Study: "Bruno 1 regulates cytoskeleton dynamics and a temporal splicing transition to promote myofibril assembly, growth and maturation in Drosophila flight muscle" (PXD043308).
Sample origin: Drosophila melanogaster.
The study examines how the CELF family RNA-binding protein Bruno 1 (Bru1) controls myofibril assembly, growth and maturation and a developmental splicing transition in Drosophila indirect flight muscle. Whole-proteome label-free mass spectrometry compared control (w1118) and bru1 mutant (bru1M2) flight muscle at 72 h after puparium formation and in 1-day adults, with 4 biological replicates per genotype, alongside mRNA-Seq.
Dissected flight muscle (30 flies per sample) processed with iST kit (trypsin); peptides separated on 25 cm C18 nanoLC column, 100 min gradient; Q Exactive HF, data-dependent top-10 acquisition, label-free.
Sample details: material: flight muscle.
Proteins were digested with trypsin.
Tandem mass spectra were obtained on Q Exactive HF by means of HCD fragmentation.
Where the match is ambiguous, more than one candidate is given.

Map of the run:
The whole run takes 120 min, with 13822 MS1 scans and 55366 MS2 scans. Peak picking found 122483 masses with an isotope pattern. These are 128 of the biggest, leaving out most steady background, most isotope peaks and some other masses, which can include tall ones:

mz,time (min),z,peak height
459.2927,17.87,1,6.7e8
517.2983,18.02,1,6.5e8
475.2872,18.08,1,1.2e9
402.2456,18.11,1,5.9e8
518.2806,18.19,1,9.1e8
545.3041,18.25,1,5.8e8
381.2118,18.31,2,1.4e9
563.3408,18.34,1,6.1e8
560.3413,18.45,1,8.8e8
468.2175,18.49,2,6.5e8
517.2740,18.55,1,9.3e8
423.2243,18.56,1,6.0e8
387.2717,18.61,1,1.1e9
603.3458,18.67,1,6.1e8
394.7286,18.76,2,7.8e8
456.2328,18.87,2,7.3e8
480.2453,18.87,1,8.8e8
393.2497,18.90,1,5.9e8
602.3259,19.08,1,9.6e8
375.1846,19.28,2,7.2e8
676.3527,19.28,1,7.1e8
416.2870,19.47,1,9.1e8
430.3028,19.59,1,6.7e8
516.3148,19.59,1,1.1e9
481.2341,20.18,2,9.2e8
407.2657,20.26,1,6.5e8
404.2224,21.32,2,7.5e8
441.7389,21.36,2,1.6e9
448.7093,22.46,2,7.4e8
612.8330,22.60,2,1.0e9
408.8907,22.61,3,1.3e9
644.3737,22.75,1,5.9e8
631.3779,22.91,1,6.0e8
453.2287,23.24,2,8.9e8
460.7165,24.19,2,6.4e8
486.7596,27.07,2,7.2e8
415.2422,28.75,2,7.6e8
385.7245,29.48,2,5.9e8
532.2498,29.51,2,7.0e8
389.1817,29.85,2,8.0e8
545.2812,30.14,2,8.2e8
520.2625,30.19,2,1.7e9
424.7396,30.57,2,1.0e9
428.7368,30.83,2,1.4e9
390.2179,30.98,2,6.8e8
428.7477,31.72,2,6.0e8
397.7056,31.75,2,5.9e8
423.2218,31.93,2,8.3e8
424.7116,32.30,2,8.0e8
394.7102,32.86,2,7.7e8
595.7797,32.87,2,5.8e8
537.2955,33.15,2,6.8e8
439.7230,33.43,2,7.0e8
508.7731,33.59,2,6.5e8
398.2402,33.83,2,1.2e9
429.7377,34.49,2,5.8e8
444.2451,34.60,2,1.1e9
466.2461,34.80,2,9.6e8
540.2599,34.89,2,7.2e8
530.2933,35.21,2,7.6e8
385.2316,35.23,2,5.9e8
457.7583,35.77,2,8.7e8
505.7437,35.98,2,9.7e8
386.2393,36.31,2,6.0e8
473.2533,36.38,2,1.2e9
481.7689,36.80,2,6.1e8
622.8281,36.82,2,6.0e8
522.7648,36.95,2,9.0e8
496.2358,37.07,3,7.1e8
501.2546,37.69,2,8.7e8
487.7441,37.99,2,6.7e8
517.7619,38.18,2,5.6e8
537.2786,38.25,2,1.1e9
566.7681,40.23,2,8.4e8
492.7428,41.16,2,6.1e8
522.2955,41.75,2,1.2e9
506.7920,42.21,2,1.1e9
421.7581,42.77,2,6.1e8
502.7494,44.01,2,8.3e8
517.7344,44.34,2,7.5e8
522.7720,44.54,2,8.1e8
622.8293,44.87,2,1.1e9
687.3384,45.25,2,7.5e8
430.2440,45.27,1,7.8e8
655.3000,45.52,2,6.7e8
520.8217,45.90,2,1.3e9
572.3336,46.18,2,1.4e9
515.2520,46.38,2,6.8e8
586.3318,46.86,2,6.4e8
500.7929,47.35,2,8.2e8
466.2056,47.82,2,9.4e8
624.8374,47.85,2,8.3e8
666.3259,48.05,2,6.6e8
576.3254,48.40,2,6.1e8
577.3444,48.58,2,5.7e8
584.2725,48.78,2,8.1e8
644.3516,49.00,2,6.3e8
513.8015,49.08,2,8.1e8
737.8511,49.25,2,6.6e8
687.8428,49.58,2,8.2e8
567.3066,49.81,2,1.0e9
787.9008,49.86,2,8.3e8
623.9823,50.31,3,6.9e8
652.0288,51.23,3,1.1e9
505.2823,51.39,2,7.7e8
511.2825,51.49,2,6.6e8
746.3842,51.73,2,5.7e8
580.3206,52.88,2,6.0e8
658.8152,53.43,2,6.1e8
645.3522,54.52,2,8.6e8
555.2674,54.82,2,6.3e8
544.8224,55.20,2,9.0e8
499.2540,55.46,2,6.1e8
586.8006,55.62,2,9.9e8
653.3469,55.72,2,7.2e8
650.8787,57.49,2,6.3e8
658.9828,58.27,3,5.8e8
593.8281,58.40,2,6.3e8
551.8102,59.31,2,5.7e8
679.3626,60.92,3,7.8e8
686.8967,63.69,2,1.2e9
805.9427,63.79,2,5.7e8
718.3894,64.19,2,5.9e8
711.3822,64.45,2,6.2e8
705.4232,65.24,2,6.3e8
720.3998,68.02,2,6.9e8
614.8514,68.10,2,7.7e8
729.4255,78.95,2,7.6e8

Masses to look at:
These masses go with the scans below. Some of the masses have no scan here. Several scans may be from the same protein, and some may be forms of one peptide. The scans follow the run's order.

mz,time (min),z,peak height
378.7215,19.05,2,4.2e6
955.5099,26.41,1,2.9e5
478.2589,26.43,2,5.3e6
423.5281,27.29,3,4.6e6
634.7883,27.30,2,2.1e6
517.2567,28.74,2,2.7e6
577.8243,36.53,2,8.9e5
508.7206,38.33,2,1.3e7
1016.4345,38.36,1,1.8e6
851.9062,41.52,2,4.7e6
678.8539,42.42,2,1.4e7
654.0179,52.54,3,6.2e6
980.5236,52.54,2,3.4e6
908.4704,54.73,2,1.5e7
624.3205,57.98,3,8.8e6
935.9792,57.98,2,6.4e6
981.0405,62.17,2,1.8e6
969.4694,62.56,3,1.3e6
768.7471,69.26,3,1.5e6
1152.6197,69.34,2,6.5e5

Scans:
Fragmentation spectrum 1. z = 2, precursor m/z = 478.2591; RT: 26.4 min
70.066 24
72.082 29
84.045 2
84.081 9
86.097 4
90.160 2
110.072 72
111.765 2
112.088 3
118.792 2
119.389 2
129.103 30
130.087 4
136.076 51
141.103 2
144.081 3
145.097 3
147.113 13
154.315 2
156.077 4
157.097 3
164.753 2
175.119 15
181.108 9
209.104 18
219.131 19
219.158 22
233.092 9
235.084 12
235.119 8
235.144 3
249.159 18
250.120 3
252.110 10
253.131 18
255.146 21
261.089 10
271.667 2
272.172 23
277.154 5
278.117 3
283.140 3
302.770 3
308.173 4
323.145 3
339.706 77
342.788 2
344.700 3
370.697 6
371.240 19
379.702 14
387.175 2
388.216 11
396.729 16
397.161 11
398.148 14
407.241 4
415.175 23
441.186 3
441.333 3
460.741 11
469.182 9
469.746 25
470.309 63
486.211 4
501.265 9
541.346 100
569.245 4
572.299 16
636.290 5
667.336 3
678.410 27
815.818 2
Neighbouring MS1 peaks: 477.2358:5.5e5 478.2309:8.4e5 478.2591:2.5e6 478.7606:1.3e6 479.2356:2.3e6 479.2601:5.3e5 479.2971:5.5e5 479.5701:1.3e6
Fragment annotation: 175.12 -> y1, 272.17 -> y2, 371.24 -> y3, 470.31 -> y4, 541.35 -> y5, 678.41 -> y6, 339.71 -> y6++, 396.73 -> y7++, 278.12 -> b2, 415.18 -> b3, 486.21 -> b4, 255.15 -> y2-NH3, 388.22 -> y7-NH3++, 261.09 -> b2-NH3, 397.16 -> b3-H2O, 398.15 -> b3-NH3, 469.18 -> b4-NH3, 250.12 -> a2, 387.18 -> a3, 469.75 -> p-NH3++, 181.11 -> internal-HA-CO, 209.10 -> internal-HA, 252.11 -> internal-NH, 308.17 -> internal-HAV, 323.15 -> internal-NHA, 407.24 -> internal-HAVV, 70.07 -> Imm-P, 72.08 -> Imm-V, 110.07 -> Imm-H, 112.09 -> Imm-R-NH3, 136.08 -> Imm-Y
Peptide call: YNHAVVPR (near certain)
Source protein: Bent, isoform I (bt, L0MN91)

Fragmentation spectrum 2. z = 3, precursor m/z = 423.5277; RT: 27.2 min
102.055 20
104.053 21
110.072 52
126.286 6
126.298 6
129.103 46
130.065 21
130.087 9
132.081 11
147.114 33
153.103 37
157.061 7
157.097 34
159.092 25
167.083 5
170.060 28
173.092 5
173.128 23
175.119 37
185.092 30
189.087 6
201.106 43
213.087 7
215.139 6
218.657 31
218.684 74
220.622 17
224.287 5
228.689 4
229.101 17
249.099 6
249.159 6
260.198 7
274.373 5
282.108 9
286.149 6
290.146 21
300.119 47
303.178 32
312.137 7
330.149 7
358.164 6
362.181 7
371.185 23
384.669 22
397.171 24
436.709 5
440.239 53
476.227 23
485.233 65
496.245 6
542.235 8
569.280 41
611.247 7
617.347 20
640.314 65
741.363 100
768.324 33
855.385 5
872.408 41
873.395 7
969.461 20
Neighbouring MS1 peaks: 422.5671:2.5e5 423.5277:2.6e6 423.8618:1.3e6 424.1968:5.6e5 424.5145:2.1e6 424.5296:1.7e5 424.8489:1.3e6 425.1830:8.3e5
Fragment annotation: 175.12 -> y1, 303.18 -> y2, 440.24 -> y3, 220.62 -> y3++, 569.28 -> y4, 640.31 -> y5, 741.36 -> y6, 371.19 -> y6++, 872.41 -> y7, 436.71 -> y7++, 969.46 -> y8, 485.23 -> y8++, 185.09 -> b2, 300.12 -> b3, 397.17 -> b4, 286.15 -> y2-NH3, 362.18 -> y6-H2O++, 855.39 -> y7-NH3, 476.23 -> y8-H2O++, 167.08 -> b2-H2O, 282.11 -> b3-H2O, 611.25 -> b6-H2O, 157.10 -> a2, 173.09 -> internal-TA, 201.11 -> internal-PM-CO, 213.09 -> internal-DP, 229.10 -> internal-PM, 312.14 -> internal-PMT-H2O, 330.15 -> internal-PMT, 102.06 -> Imm-E, 104.05 -> Imm-M, 110.07 -> Imm-H
Peptide call: PSDPMTAEHQR (near certain)
Source protein: Bent, isoform I (bt, L0MN91)

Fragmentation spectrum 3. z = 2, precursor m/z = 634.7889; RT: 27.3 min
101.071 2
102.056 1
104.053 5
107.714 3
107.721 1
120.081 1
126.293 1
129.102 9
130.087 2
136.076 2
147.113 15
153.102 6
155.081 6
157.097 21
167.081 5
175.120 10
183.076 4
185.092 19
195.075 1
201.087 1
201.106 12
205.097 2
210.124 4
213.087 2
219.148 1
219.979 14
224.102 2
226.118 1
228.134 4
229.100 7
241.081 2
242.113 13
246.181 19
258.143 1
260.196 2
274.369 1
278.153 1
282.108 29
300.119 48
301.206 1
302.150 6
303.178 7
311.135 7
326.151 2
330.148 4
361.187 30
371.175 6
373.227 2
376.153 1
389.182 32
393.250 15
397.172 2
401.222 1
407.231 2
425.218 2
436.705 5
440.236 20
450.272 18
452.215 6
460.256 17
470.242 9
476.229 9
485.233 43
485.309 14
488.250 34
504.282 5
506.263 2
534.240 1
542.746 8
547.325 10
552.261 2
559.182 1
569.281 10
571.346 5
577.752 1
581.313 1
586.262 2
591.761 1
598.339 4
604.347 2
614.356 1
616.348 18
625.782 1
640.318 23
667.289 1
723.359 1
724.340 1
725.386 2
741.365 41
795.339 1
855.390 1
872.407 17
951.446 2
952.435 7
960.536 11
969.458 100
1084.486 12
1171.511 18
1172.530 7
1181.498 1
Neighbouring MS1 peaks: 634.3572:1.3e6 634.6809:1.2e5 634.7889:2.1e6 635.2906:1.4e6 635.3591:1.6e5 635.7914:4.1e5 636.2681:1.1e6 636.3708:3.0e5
The same neutral mass as scan 2, at another charge and at about the same time. The peaks in common include scan 2's y3, y4, y5, y6, y7, y7++, y8 and y8++.
Fragment annotation: 175.12 -> y1, 303.18 -> y2, 440.24 -> y3, 569.28 -> y4, 640.32 -> y5, 741.37 -> y6, 872.41 -> y7, 436.71 -> y7++, 969.46 -> y8, 485.23 -> y8++, 1084.49 -> y9, 542.75 -> y9++, 1171.51 -> y10, 586.26 -> y10++, 185.09 -> b2, 300.12 -> b3, 397.17 -> b4, 723.36 -> y6-H2O, 724.34 -> y6-NH3, 951.45 -> y8-H2O, 952.44 -> y8-NH3, 476.23 -> y8-H2O++, 577.75 -> y10-NH3++, 167.08 -> b2-H2O, 282.11 -> b3-H2O, 157.10 -> a2, 625.78 -> p-H2O++, 183.08 -> internal-AE-H2O, 201.09 -> internal-AE, 201.11 -> internal-PM-CO, 213.09 -> internal-DP, 229.10 -> internal-PM, 330.15 -> internal-PMT, 667.29 -> internal-PMTAEH, 101.07 -> Imm-Q, 102.06 -> Imm-E, 104.05 -> Imm-M
Peptide call: PSDPMTAEHQR (near certain)
Source protein: Bent, isoform I (bt, L0MN91)

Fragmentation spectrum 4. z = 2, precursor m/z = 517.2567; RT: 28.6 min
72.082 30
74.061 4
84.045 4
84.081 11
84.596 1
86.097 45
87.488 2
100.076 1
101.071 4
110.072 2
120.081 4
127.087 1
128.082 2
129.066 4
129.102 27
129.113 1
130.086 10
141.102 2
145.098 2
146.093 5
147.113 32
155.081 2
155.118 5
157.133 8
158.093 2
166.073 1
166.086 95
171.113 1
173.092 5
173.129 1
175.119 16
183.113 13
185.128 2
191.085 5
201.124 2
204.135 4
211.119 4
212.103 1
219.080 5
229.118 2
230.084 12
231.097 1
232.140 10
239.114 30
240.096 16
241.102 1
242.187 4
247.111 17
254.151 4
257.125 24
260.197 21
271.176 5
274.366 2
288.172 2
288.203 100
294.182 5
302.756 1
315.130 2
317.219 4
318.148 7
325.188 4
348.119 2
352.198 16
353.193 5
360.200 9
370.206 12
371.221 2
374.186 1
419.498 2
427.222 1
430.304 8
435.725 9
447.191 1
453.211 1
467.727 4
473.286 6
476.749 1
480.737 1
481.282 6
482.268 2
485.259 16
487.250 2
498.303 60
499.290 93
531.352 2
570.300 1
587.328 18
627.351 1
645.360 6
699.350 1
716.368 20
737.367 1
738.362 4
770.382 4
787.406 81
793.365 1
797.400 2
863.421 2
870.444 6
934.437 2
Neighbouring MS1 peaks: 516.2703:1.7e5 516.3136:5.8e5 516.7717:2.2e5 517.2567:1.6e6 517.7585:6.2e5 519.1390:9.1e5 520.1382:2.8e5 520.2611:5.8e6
Fragment annotation: 175.12 -> y1, 232.14 -> y2, 360.20 -> y3, 473.29 -> y4, 587.33 -> y5, 716.37 -> y6, 787.41 -> y7, 934.44 -> y8, 467.73 -> y8++, 247.11 -> b2, 318.15 -> b3, 447.19 -> b4, 158.09 -> y1-NH3, 570.30 -> y5-NH3, 770.38 -> y7-NH3, 870.44 -> y8-CH4SO, 435.73 -> y8-CH4SO++, 183.11 -> b2-CH4SO, 254.15 -> b3-CH4SO, 485.26 -> p-CH4SO++, 315.13 -> internal-AEN, 72.08 -> Imm-V, 84.05 -> Imm-E-H2O, 86.10 -> Imm-L/I, 101.07 -> Imm-Q, 129.11 -> Imm-R
Peptide call: VM(+15.99)AENLQGR (near certain)
Source protein: Bent, isoform I (bt, L0MN91)

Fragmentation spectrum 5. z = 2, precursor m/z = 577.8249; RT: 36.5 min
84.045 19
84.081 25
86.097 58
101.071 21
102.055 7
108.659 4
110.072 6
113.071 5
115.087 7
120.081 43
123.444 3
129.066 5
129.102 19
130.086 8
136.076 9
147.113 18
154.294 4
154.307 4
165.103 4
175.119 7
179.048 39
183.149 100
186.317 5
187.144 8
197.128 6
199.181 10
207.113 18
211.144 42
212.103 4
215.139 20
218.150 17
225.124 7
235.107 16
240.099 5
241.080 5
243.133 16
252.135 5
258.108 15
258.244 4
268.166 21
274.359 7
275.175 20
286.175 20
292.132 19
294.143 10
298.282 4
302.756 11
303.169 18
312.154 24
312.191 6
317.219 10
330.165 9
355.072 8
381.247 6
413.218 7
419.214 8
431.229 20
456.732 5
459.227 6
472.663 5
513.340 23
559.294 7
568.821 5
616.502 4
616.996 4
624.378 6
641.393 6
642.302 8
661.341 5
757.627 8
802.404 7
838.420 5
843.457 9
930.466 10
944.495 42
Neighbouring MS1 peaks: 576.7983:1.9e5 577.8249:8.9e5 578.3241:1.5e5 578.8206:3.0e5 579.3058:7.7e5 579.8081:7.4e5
Fragment annotation: 147.11 -> y1, 218.15 -> y2, 317.22 -> y3, 513.34 -> y5, 641.39 -> y6, 843.46 -> y8, 944.50 -> y9, 211.14 -> b2, 312.19 -> b3, 642.30 -> b6, 838.42 -> b8, 129.10 -> y1-H2O, 130.09 -> y1-NH3, 624.38 -> y6-NH3, 183.15 -> a2, 568.82 -> p-H2O++, 84.05 -> Imm-Q-NH3, 84.08 -> Imm-K-NH3, 86.10 -> Imm-L/I, 101.07 -> Imm-Q
Peptide call: PLTSDQPVVAK (near certain)
Source protein: Bent, isoform I (bt, L0MN91)

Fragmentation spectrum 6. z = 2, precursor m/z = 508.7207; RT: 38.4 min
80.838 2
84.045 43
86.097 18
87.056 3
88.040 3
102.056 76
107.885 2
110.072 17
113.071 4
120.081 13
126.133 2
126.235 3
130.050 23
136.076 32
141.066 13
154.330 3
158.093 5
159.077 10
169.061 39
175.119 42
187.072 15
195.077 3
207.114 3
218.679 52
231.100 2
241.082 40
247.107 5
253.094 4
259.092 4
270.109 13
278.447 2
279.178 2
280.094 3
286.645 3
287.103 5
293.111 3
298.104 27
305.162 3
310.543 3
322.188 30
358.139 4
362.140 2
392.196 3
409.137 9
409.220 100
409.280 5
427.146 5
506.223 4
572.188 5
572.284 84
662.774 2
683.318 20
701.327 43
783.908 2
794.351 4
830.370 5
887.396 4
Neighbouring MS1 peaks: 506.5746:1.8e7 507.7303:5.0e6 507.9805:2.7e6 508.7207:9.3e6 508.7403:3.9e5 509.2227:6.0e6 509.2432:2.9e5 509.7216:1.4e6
Fragment annotation: 175.12 -> y1, 322.19 -> y2, 409.22 -> y3, 572.28 -> y4, 286.65 -> y4++, 701.33 -> y5, 830.37 -> y6, 887.40 -> y7, 187.07 -> b2, 158.09 -> y1-NH3, 305.16 -> y2-NH3, 392.20 -> y3-NH3, 683.32 -> y5-H2O, 169.06 -> b2-H2O, 298.10 -> b3-H2O, 427.15 -> b4-H2O, 102.06 -> a1, 159.08 -> a2, 231.10 -> internal-EE-CO, 241.08 -> internal-EE-H2O, 259.09 -> internal-EE, 84.05 -> Imm-E-H2O, 120.08 -> Imm-F, 136.08 -> Imm-Y
Peptide call: EGEEYSFR (near certain)
Source protein: Bent, isoform I (bt, L0MN91)

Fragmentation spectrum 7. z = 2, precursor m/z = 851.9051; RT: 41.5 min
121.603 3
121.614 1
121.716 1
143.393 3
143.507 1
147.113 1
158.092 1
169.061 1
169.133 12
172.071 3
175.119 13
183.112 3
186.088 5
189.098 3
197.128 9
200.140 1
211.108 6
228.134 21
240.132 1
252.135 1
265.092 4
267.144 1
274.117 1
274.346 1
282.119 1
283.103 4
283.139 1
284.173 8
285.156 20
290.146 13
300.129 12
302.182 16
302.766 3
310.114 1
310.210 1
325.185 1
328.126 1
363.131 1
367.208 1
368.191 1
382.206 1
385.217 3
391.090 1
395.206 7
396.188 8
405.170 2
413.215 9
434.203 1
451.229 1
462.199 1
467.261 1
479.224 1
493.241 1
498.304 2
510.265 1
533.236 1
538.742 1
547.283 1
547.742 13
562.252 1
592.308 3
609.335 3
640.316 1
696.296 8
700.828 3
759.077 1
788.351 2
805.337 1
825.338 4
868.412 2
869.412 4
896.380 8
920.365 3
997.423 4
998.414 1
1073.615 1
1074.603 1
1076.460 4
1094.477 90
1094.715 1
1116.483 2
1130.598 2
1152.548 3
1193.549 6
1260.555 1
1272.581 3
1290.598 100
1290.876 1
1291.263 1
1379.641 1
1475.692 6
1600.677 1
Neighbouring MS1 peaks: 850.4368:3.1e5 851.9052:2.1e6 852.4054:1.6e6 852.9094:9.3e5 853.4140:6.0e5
Fragment annotation: 175.12 -> y1, 290.15 -> y2, 405.17 -> y3, 533.24 -> y4, 696.30 -> y5, 825.34 -> y6, 896.38 -> y7, 997.42 -> y8, 1094.48 -> y9, 547.74 -> y9++, 1193.55 -> y10, 1290.60 -> y11, 228.13 -> b2, 285.16 -> b3, 413.22 -> b4, 510.27 -> b5, 609.34 -> b6, 158.09 -> y1-NH3, 1076.46 -> y9-H2O, 538.74 -> y9-H2O++, 1272.58 -> y11-H2O, 700.83 -> y12-H2O++, 211.11 -> b2-NH3, 267.14 -> b3-H2O, 395.21 -> b4-H2O, 396.19 -> b4-NH3, 493.24 -> b5-NH3, 592.31 -> b6-NH3, 200.14 -> a2, 385.22 -> a4, 169.13 -> internal-PV-CO, 172.07 -> internal-NG, 186.09 -> internal-GQ, 197.13 -> internal-PV, 283.14 -> internal-GQP, 300.13 -> internal-NGQ, 325.19 -> internal-QPV, 382.21 -> internal-GQPV, 562.25 -> internal-PTAEY
Peptide call: INGQPVPTAEYQDDR (near certain)
Source protein: Bent, isoform I (bt, L0MN91)

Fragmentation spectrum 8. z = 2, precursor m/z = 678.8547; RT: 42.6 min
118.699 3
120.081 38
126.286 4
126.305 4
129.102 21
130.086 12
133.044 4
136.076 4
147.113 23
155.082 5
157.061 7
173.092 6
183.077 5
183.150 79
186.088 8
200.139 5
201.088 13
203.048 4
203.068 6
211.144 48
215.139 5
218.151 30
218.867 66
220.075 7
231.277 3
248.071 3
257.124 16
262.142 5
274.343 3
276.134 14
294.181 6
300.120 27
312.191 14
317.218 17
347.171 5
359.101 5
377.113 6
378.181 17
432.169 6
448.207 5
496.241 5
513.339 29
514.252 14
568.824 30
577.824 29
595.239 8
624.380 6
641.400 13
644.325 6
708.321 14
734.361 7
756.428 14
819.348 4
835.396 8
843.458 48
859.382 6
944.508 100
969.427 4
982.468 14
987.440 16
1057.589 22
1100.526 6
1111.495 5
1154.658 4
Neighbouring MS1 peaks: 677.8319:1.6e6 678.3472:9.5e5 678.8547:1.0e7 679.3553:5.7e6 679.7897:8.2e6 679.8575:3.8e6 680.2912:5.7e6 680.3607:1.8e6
Relative to scan 5, this peptide measures about 202.06 Da heavier. Shared peaks include scan 5's y1, y2, y3, y5, y6, y8 and y9. Shifted by that mass: that scan's b3 to 514.25 (b5 here).
Fragment annotation: 147.11 -> y1, 218.15 -> y2, 317.22 -> y3, 513.34 -> y5, 641.40 -> y6, 756.43 -> y7, 843.46 -> y8, 944.51 -> y9, 1057.59 -> y10, 577.82 -> y11++, 203.07 -> b2, 300.12 -> b3, 514.25 -> b5, 129.10 -> y1-H2O, 130.09 -> y1-NH3, 200.14 -> y2-H2O, 568.82 -> y11-H2O++, 496.24 -> b5-H2O, 183.15 -> internal-PL-CO, 211.14 -> internal-PL, 215.14 -> internal-LT, 294.18 -> internal-PLT-H2O, 312.19 -> internal-PLT
Peptide call: SDPLTSDQPVVAK (near certain)
Source protein: Bent, isoform I (bt, L0MN91)
Apparently also in the isolation window: C(+57.02)SEFTNEIC(+57.02)AK (2+), giving 248.07 -> b2, 377.11 -> b3, 378.18 -> y3, 835.40 -> y7, 982.47 -> y8

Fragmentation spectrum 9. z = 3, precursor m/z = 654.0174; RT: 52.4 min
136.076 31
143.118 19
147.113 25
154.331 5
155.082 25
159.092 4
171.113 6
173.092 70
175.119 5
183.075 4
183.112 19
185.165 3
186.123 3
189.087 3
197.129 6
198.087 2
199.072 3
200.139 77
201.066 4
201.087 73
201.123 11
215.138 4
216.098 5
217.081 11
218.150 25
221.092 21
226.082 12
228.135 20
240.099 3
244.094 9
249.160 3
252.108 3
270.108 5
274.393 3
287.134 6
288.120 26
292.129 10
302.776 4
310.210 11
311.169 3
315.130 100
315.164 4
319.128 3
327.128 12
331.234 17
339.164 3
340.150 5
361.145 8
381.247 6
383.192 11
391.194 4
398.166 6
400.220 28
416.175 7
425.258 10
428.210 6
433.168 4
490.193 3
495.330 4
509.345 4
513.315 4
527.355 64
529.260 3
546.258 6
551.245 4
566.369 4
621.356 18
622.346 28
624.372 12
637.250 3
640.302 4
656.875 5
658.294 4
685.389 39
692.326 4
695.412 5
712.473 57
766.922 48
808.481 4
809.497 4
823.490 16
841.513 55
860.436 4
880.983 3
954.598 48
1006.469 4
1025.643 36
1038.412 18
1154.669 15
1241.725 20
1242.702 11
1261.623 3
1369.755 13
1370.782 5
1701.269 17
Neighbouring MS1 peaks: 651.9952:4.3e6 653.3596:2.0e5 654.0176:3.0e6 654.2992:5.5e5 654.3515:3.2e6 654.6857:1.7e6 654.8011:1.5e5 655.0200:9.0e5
Fragment annotation: 147.11 -> y1, 218.15 -> y2, 331.23 -> y3, 527.36 -> y5, 712.47 -> y7, 841.51 -> y8, 954.60 -> y9, 1025.64 -> y10, 513.32 -> y10++, 1154.67 -> y11, 1241.73 -> y12, 621.36 -> y12++, 656.88 -> y13++, 1369.76 -> y14, 685.39 -> y14++, 766.92 -> y15++, 201.09 -> b2, 315.13 -> b3, 428.21 -> b4, 200.14 -> y2-H2O, 201.12 -> y2-NH3, 183.08 -> b2-H2O, 173.09 -> a2, 287.13 -> a3, 400.22 -> a4, 186.12 -> internal-GK, 189.09 -> internal-SE-CO, 197.13 -> internal-PV, 198.09 -> internal-GAS-H2O, 199.07 -> internal-SE-H2O, 216.10 -> internal-GAS, 217.08 -> internal-SE, 221.09 -> internal-YG, 226.08 -> internal-EN-H2O, 228.14 -> internal-NI, 244.09 -> internal-EN, 270.11 -> internal-ASE-H2O, 288.12 -> internal-ASE, 292.13 -> internal-YGA, 310.21 -> internal-PVL, 315.16 -> internal-EGK, 381.25 -> internal-PVLA, 136.08 -> Imm-Y
Peptide call: AENIYGASEALEGKPVLAK (near certain)
Source protein: Bent, isoform I (bt, L0MN91)

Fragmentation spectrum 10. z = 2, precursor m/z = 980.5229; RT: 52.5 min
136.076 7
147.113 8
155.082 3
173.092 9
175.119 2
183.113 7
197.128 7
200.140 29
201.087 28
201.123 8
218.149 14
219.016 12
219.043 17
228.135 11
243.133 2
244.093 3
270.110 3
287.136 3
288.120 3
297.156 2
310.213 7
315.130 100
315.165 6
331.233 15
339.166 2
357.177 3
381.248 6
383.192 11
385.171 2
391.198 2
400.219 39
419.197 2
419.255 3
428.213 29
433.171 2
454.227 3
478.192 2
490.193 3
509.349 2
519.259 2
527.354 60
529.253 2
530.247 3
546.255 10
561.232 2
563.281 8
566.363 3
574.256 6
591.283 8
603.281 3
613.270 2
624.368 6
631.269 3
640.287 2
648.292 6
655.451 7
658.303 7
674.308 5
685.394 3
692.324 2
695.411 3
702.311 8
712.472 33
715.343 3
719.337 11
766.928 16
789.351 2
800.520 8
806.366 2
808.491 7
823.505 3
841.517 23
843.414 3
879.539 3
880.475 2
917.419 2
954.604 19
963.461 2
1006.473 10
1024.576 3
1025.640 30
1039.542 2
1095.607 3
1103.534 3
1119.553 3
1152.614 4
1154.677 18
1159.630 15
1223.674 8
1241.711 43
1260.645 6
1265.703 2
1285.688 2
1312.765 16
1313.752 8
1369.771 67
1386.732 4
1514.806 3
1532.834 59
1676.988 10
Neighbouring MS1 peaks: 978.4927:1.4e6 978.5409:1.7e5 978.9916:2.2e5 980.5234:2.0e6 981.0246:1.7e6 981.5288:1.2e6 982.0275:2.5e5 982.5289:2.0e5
The same neutral mass as scan 9, at another charge and at about the same time. The peaks in common include that scan's y8, y9, y10, y11, y12, y14, y14++ and y15++.
Fragment annotation: 147.11 -> y1, 218.15 -> y2, 331.23 -> y3, 527.35 -> y5, 655.45 -> y6, 712.47 -> y7, 841.52 -> y8, 954.60 -> y9, 1025.64 -> y10, 1154.68 -> y11, 1241.71 -> y12, 1312.77 -> y13, 1369.77 -> y14, 685.39 -> y14++, 1532.83 -> y15, 766.93 -> y15++, 880.48 -> y17++, 201.09 -> b2, 315.13 -> b3, 428.21 -> b4, 591.28 -> b5, 648.29 -> b6, 719.34 -> b7, 806.37 -> b8, 200.14 -> y2-H2O, 201.12 -> y2-NH3, 823.51 -> y8-H2O, 1514.81 -> y15-H2O, 574.26 -> b5-NH3, 631.27 -> b6-NH3, 702.31 -> b7-NH3, 789.35 -> b8-NH3, 173.09 -> a2, 287.14 -> a3, 400.22 -> a4, 563.28 -> a5, 197.13 -> internal-PV, 228.14 -> internal-NI, 243.13 -> internal-LE, 244.09 -> internal-EN, 270.11 -> internal-ASE-H2O, 288.12 -> internal-ASE, 297.16 -> internal-EGK-H2O, 310.21 -> internal-PVL, 315.17 -> internal-EGK, 339.17 -> internal-ENI-H2O, 357.18 -> internal-ENI, 381.25 -> internal-PVLA, 391.20 -> internal-NIY, 136.08 -> Imm-Y
Peptide call: AENIYGASEALEGKPVLAK (near certain)
Source protein: Bent, isoform I (bt, L0MN91)

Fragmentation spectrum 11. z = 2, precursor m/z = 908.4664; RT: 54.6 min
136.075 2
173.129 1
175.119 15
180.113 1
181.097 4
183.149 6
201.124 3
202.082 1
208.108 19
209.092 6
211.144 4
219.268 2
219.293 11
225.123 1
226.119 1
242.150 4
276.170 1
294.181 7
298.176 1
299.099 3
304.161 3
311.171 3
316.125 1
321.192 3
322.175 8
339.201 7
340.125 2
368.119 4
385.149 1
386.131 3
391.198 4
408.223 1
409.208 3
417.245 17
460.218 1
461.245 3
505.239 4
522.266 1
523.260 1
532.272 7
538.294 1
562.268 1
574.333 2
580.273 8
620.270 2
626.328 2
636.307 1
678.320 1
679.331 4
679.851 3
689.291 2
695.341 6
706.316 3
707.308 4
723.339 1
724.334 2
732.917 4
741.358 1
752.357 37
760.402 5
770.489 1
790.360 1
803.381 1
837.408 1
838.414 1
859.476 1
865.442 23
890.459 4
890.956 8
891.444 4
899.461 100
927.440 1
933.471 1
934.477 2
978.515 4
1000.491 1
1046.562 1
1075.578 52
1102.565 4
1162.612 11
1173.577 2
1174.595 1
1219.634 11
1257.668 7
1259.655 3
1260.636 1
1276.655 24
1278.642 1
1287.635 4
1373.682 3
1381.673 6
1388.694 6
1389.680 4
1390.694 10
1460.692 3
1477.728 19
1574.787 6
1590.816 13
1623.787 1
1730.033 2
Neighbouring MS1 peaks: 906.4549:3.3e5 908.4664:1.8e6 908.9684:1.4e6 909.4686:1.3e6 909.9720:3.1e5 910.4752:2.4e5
Fragment annotation: 175.12 -> y1, 304.16 -> y2, 417.25 -> y3, 532.27 -> y4, 695.34 -> y5, 752.36 -> y6, 865.44 -> y7, 1075.58 -> y9, 538.29 -> y9++, 1162.61 -> y10, 1219.63 -> y11, 1276.66 -> y12, 1390.69 -> y13, 1477.73 -> y14, 1590.82 -> y15, 226.12 -> b2, 339.20 -> b3, 741.36 -> b8, 1373.68 -> y13-NH3, 1460.69 -> y14-NH3, 208.11 -> b2-H2O, 209.09 -> b2-NH3, 321.19 -> b3-H2O, 322.18 -> b3-NH3, 408.22 -> b4-H2O, 409.21 -> b4-NH3, 522.27 -> b5-H2O, 580.27 -> b6-NH3, 636.31 -> b7-H2O, 723.34 -> b8-H2O, 933.47 -> b10-H2O, 1046.56 -> b11-H2O, 1381.67 -> b14-H2O, 899.46 -> p-H2O++, 173.13 -> internal-IS-CO, 183.15 -> internal-PI-CO, 201.12 -> internal-IS, 202.08 -> internal-SN, 211.14 -> internal-PI, 298.18 -> internal-PIS, 316.13 -> internal-SNGG, 136.08 -> Imm-Y, 934.48 -> b10-H2O isotope
Peptide call: QPISNGGSPIIGYDIER (near certain)
Source protein: Bent, isoform I (bt, L0MN91)

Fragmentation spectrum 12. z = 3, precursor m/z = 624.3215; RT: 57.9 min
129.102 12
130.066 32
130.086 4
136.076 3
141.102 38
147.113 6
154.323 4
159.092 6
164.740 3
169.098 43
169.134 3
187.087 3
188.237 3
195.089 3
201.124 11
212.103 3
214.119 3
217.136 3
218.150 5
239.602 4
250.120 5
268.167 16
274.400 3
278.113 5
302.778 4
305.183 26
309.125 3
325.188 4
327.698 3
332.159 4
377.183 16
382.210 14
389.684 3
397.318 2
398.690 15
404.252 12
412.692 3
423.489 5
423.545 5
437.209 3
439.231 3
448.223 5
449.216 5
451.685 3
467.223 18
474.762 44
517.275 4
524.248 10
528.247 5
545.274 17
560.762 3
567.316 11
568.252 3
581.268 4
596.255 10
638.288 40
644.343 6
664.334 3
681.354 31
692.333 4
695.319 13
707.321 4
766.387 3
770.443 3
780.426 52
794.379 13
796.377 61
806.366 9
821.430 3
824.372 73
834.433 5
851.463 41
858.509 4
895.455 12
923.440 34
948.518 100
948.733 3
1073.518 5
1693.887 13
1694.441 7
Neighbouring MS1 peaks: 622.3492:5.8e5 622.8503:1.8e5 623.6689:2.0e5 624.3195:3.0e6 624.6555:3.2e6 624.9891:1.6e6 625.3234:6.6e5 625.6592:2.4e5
Fragment annotation: 147.11 -> y1, 218.15 -> y2, 305.18 -> y3, 404.25 -> y4, 567.32 -> y5, 681.35 -> y6, 780.43 -> y7, 851.46 -> y8, 948.52 -> y9, 474.76 -> y9++, 467.22 -> b4, 524.25 -> b5, 581.27 -> b6, 638.29 -> b7, 824.37 -> b8, 412.69 -> b8++, 923.44 -> b9, 129.10 -> y1-H2O, 130.09 -> y1-NH3, 664.33 -> y6-NH3, 834.43 -> y8-NH3, 449.22 -> b4-H2O, 806.37 -> b8-H2O, 1073.52 -> b11-H2O, 201.12 -> a2, 439.23 -> a4, 796.38 -> a8, 141.10 -> internal-PA-CO, 169.10 -> internal-PA, 195.09 -> internal-HG, 214.12 -> internal-VN, 250.12 -> internal-NY-CO, 268.17 -> internal-VPA, 278.11 -> internal-NY, 377.18 -> internal-VNY, 382.21 -> internal-PAVN, 448.22 -> internal-AVNY, 545.27 -> internal-PAVNY, 644.34 -> internal-PAVNYV, 136.08 -> Imm-Y, 159.09 -> Imm-W
Peptide call: DLTHGGGWVPAVNYVSAK (near certain)
Source protein: Bent, isoform I (bt, L0MN91)

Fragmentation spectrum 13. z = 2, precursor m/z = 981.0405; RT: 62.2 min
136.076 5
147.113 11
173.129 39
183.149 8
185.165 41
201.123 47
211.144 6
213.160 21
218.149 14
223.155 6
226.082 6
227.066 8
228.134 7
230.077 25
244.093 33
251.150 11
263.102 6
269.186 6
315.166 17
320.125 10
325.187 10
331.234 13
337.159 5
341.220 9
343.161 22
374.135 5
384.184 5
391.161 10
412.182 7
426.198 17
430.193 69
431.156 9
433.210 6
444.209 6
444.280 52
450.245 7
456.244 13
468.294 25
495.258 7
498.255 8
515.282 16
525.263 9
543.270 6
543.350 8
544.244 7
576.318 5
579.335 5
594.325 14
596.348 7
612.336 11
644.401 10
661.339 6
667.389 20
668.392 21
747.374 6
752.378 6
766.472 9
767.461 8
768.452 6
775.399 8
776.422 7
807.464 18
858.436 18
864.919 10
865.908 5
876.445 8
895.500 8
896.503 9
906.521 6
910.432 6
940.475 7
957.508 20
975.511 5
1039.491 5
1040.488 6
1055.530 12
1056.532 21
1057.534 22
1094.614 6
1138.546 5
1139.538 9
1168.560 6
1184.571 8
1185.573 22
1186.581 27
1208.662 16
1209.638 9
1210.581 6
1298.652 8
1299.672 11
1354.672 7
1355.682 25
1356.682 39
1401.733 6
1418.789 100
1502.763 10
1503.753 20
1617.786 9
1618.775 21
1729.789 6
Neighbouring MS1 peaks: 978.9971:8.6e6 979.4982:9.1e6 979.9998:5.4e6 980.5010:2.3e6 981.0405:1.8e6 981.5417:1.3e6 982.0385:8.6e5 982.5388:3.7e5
Fragment annotation: 147.11 -> y1, 444.28 -> y4, 543.35 -> y5, 644.40 -> y6, 807.46 -> y7, 906.52 -> y8, 1094.61 -> y10, 1208.66 -> y11, 1418.79 -> y13, 201.12 -> b2, 315.17 -> b3, 430.19 -> b4, 543.27 -> b5, 1055.53 -> b10, 412.18 -> b4-H2O, 525.26 -> b5-H2O, 1299.67 -> b12-H2O, 173.13 -> a2, 515.28 -> a5, 325.19 -> internal-PIN, 343.16 -> internal-NDI, 612.34 -> internal-PINSTV, 136.08 -> Imm-Y
Peptide call: TVNDIPINSTVYTVPSLK (very likely)
Source protein: Bent, isoform I (bt, L0MN91)

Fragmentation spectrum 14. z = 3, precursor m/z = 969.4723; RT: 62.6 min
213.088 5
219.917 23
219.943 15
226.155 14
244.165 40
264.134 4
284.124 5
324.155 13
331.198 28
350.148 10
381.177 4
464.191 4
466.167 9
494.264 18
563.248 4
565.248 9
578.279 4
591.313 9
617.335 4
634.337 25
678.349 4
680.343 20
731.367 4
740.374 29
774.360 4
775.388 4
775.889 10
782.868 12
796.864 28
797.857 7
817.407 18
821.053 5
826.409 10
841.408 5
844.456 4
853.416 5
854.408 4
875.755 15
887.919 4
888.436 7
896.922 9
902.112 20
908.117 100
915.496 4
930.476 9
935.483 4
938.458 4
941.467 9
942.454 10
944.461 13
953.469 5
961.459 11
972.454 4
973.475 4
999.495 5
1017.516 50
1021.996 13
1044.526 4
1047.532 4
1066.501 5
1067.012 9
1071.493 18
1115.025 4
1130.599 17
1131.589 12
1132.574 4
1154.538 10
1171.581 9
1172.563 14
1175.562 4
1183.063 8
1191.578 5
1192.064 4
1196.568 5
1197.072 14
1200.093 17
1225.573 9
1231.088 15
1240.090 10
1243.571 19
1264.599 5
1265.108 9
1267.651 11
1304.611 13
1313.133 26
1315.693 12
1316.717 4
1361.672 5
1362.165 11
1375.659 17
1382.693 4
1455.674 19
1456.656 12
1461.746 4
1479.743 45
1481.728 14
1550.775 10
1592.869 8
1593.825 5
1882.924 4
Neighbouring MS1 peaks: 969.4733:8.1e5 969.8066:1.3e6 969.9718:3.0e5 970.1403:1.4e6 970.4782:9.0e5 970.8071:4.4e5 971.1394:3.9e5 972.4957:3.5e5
Fragment annotation: 244.17 -> y2, 331.20 -> y3, 494.26 -> y4, 680.34 -> y5, 817.41 -> y6, 930.48 -> y7, 1017.52 -> y8, 1130.60 -> y9, 1267.65 -> y10, 634.34 -> y10++, 1382.69 -> y11, 1479.74 -> y12, 740.37 -> y12++, 1550.78 -> y13, 775.89 -> y13++, 826.41 -> y14++, 941.47 -> y16++, 1066.50 -> y18++, 1171.58 -> y20++, 1200.09 -> y21++, 1264.60 -> y22++, 1313.13 -> y23++, 875.76 -> y23+++, 1361.67 -> y24++, 908.12 -> y24+++, 775.39 -> b8, 226.16 -> y2-H2O, 999.50 -> y8-H2O, 1461.75 -> y12-H2O, 731.37 -> y12-H2O++, 1191.58 -> y21-NH3++, 1304.61 -> y23-NH3++, 264.13 -> b3-H2O, 284.12 -> internal-PEG, 324.16 -> internal-PPE, 350.15 -> internal-PDH, 381.18 -> internal-PPEG, 591.31 -> internal-PPEGPL, 1067.01 -> y18++ isotope, 1265.11 -> y22++ isotope, 1362.17 -> y24++ isotope
Peptide call: PSPPEGPLSYTETAPDHISLHWYSPK (near certain)
Source protein: Bent, isoform I (bt, L0MN91)

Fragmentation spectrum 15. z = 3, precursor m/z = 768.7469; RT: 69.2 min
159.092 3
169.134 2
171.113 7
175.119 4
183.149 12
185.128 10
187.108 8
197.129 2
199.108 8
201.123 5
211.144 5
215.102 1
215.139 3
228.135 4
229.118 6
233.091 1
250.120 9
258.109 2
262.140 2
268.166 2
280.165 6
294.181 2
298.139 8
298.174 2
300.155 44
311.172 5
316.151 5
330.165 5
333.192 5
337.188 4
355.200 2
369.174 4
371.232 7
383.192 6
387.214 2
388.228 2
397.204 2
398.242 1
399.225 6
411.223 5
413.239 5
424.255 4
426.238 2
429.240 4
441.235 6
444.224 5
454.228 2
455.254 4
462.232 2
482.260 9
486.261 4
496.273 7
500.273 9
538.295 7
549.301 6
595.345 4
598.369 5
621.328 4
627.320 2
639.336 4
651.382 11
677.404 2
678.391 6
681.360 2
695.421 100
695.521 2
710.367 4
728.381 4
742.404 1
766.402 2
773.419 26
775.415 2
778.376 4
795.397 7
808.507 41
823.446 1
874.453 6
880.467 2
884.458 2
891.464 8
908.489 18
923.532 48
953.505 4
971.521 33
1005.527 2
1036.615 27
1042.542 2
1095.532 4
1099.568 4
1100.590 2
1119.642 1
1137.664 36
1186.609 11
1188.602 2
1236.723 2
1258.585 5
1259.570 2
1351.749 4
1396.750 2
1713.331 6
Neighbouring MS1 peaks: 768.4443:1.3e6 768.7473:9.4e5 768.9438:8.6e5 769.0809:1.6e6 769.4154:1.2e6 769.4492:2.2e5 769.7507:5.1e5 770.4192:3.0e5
Fragment annotation: 333.19 -> y2, 462.23 -> y3, 773.42 -> y6, 387.21 -> y6++, 874.45 -> y7, 971.52 -> y8, 486.26 -> y8++, 1042.54 -> y9, 1099.57 -> y10, 1186.61 -> y11, 1396.75 -> y13, 258.11 -> b3, 454.23 -> b5, 681.36 -> b7, 795.40 -> b8, 908.49 -> b9, 1005.53 -> b10, 444.22 -> y3-H2O, 953.51 -> y8-H2O, 778.38 -> b8-NH3, 891.46 -> b9-NH3, 1100.59 -> b11-H2O, 426.24 -> a5, 280.17 -> internal-PIS-H2O, 298.17 -> internal-PIS, 311.17 -> internal-PVN, 355.20 -> internal-PISG, 383.19 -> internal-GEPV, 413.24 -> internal-TPTI, 424.26 -> internal-PVNL, 441.24 -> internal-PTIE, 538.30 -> internal-PVNLN, 639.34 -> internal-PTPTIE, 651.38 -> internal-PVNLNI, 159.09 -> Imm-W
Peptide call: AGEPVNLNIPISGAPTPTIEWK (near certain)
Source protein: Bent, isoform I (bt, L0MN91)
Apparently also in the isolation window: ALDVTIDLPPLGGVR (2+), giving 175.12 -> y1, 185.13 -> b2, 300.16 -> b3, 388.23 -> y4, 399.23 -> b4, 500.27 -> b5, 598.37 -> y6, 695.42 -> y7, 728.38 -> b7, 808.51 -> y8, 923.53 -> y9, 1036.62 -> y10, 1137.66 -> y11, 1236.72 -> y12, 1351.75 -> y13

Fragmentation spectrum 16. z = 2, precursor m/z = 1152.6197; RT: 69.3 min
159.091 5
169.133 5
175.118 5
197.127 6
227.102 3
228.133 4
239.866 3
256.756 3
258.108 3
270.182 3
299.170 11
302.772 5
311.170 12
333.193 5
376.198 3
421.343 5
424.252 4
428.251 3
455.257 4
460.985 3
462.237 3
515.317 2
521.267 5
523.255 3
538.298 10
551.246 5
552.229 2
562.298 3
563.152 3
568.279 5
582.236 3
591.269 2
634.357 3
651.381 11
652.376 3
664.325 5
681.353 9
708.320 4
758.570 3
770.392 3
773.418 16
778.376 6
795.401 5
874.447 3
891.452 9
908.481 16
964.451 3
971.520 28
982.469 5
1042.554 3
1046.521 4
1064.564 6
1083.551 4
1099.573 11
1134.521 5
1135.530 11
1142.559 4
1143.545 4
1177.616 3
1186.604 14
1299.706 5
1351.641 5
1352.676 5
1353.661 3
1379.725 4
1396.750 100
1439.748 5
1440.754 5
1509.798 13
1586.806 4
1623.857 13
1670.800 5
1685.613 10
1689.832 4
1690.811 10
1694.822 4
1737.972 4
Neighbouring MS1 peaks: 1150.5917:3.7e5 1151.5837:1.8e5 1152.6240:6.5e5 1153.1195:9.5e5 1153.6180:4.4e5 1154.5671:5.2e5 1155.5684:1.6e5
The same neutral mass as scan 15, in a different charge state and at about the same time. Shared peaks include scan 15's y2, y3, y6, y8, y9, y10, y11 and y13.
Fragment annotation: 333.19 -> y2, 462.24 -> y3, 773.42 -> y6, 971.52 -> y8, 1042.55 -> y9, 1099.57 -> y10, 1186.60 -> y11, 1299.71 -> y12, 1396.75 -> y13, 1623.86 -> y15, 258.11 -> b3, 568.28 -> b6, 681.35 -> b7, 795.40 -> b8, 908.48 -> b9, 1379.73 -> y13-NH3, 551.25 -> b6-NH3, 664.33 -> b7-NH3, 778.38 -> b8-NH3, 891.45 -> b9-NH3, 169.13 -> internal-PV-CO, 197.13 -> internal-PV, 227.10 -> internal-EP, 228.13 -> internal-NL, 311.17 -> internal-PVN, 424.25 -> internal-PVNL, 455.26 -> internal-NLNI, 538.30 -> internal-PVNLN, 651.38 -> internal-PVNLNI, 159.09 -> Imm-W
Peptide call: AGEPVNLNIPISGAPTPTIEWK (near certain)
Source protein: Bent, isoform I (bt, L0MN91)

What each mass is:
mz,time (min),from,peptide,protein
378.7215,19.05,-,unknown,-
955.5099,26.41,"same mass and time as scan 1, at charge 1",YNHAVVPR,"Bent, isoform I (L0MN91)"
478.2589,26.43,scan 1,YNHAVVPR,"Bent, isoform I (L0MN91)"
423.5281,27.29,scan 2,PSDPMTAEHQR,"Bent, isoform I (L0MN91)"
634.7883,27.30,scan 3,PSDPMTAEHQR,"Bent, isoform I (L0MN91)"
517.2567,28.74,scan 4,VM(+15.99)AENLQGR,"Bent, isoform I (L0MN91)"
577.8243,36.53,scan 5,PLTSDQPVVAK,"Bent, isoform I (L0MN91)"
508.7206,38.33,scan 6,EGEEYSFR,"Bent, isoform I (L0MN91)"
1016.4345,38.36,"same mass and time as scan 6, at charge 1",EGEEYSFR,"Bent, isoform I (L0MN91)"
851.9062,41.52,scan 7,INGQPVPTAEYQDDR,"Bent, isoform I (L0MN91)"
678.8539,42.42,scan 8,SDPLTSDQPVVAK,"Bent, isoform I (L0MN91)"
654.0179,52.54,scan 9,AENIYGASEALEGKPVLAK,"Bent, isoform I (L0MN91)"
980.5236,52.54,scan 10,AENIYGASEALEGKPVLAK,"Bent, isoform I (L0MN91)"
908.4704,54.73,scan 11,QPISNGGSPIIGYDIER,"Bent, isoform I (L0MN91)"
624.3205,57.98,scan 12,DLTHGGGWVPAVNYVSAK,"Bent, isoform I (L0MN91)"
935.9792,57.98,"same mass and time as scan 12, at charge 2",DLTHGGGWVPAVNYVSAK,"Bent, isoform I (L0MN91)"
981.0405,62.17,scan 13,TVNDIPINSTVYTVPSLK,"Bent, isoform I (L0MN91)"
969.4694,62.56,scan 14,PSPPEGPLSYTETAPDHISLHWYSPK,"Bent, isoform I (L0MN91)"
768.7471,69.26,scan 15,AGEPVNLNIPISGAPTPTIEWK,"Bent, isoform I (L0MN91)"
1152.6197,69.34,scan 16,AGEPVNLNIPISGAPTPTIEWK,"Bent, isoform I (L0MN91)"

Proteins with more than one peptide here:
- Scans 1, 2, 3, 4, 5, 6, 7, 8, 9, 10, 11, 12, 13, 14, 15 and 16: 13 peptides of Bent, isoform I (bt, L0MN91). These scans cover residues 5932-5957, 5968-5989, 6017-6033, 6044-6058, 6112-6133, 6192-6217, 6268-6286, 6379-6389 and 6440-6465 of its 8866 residues.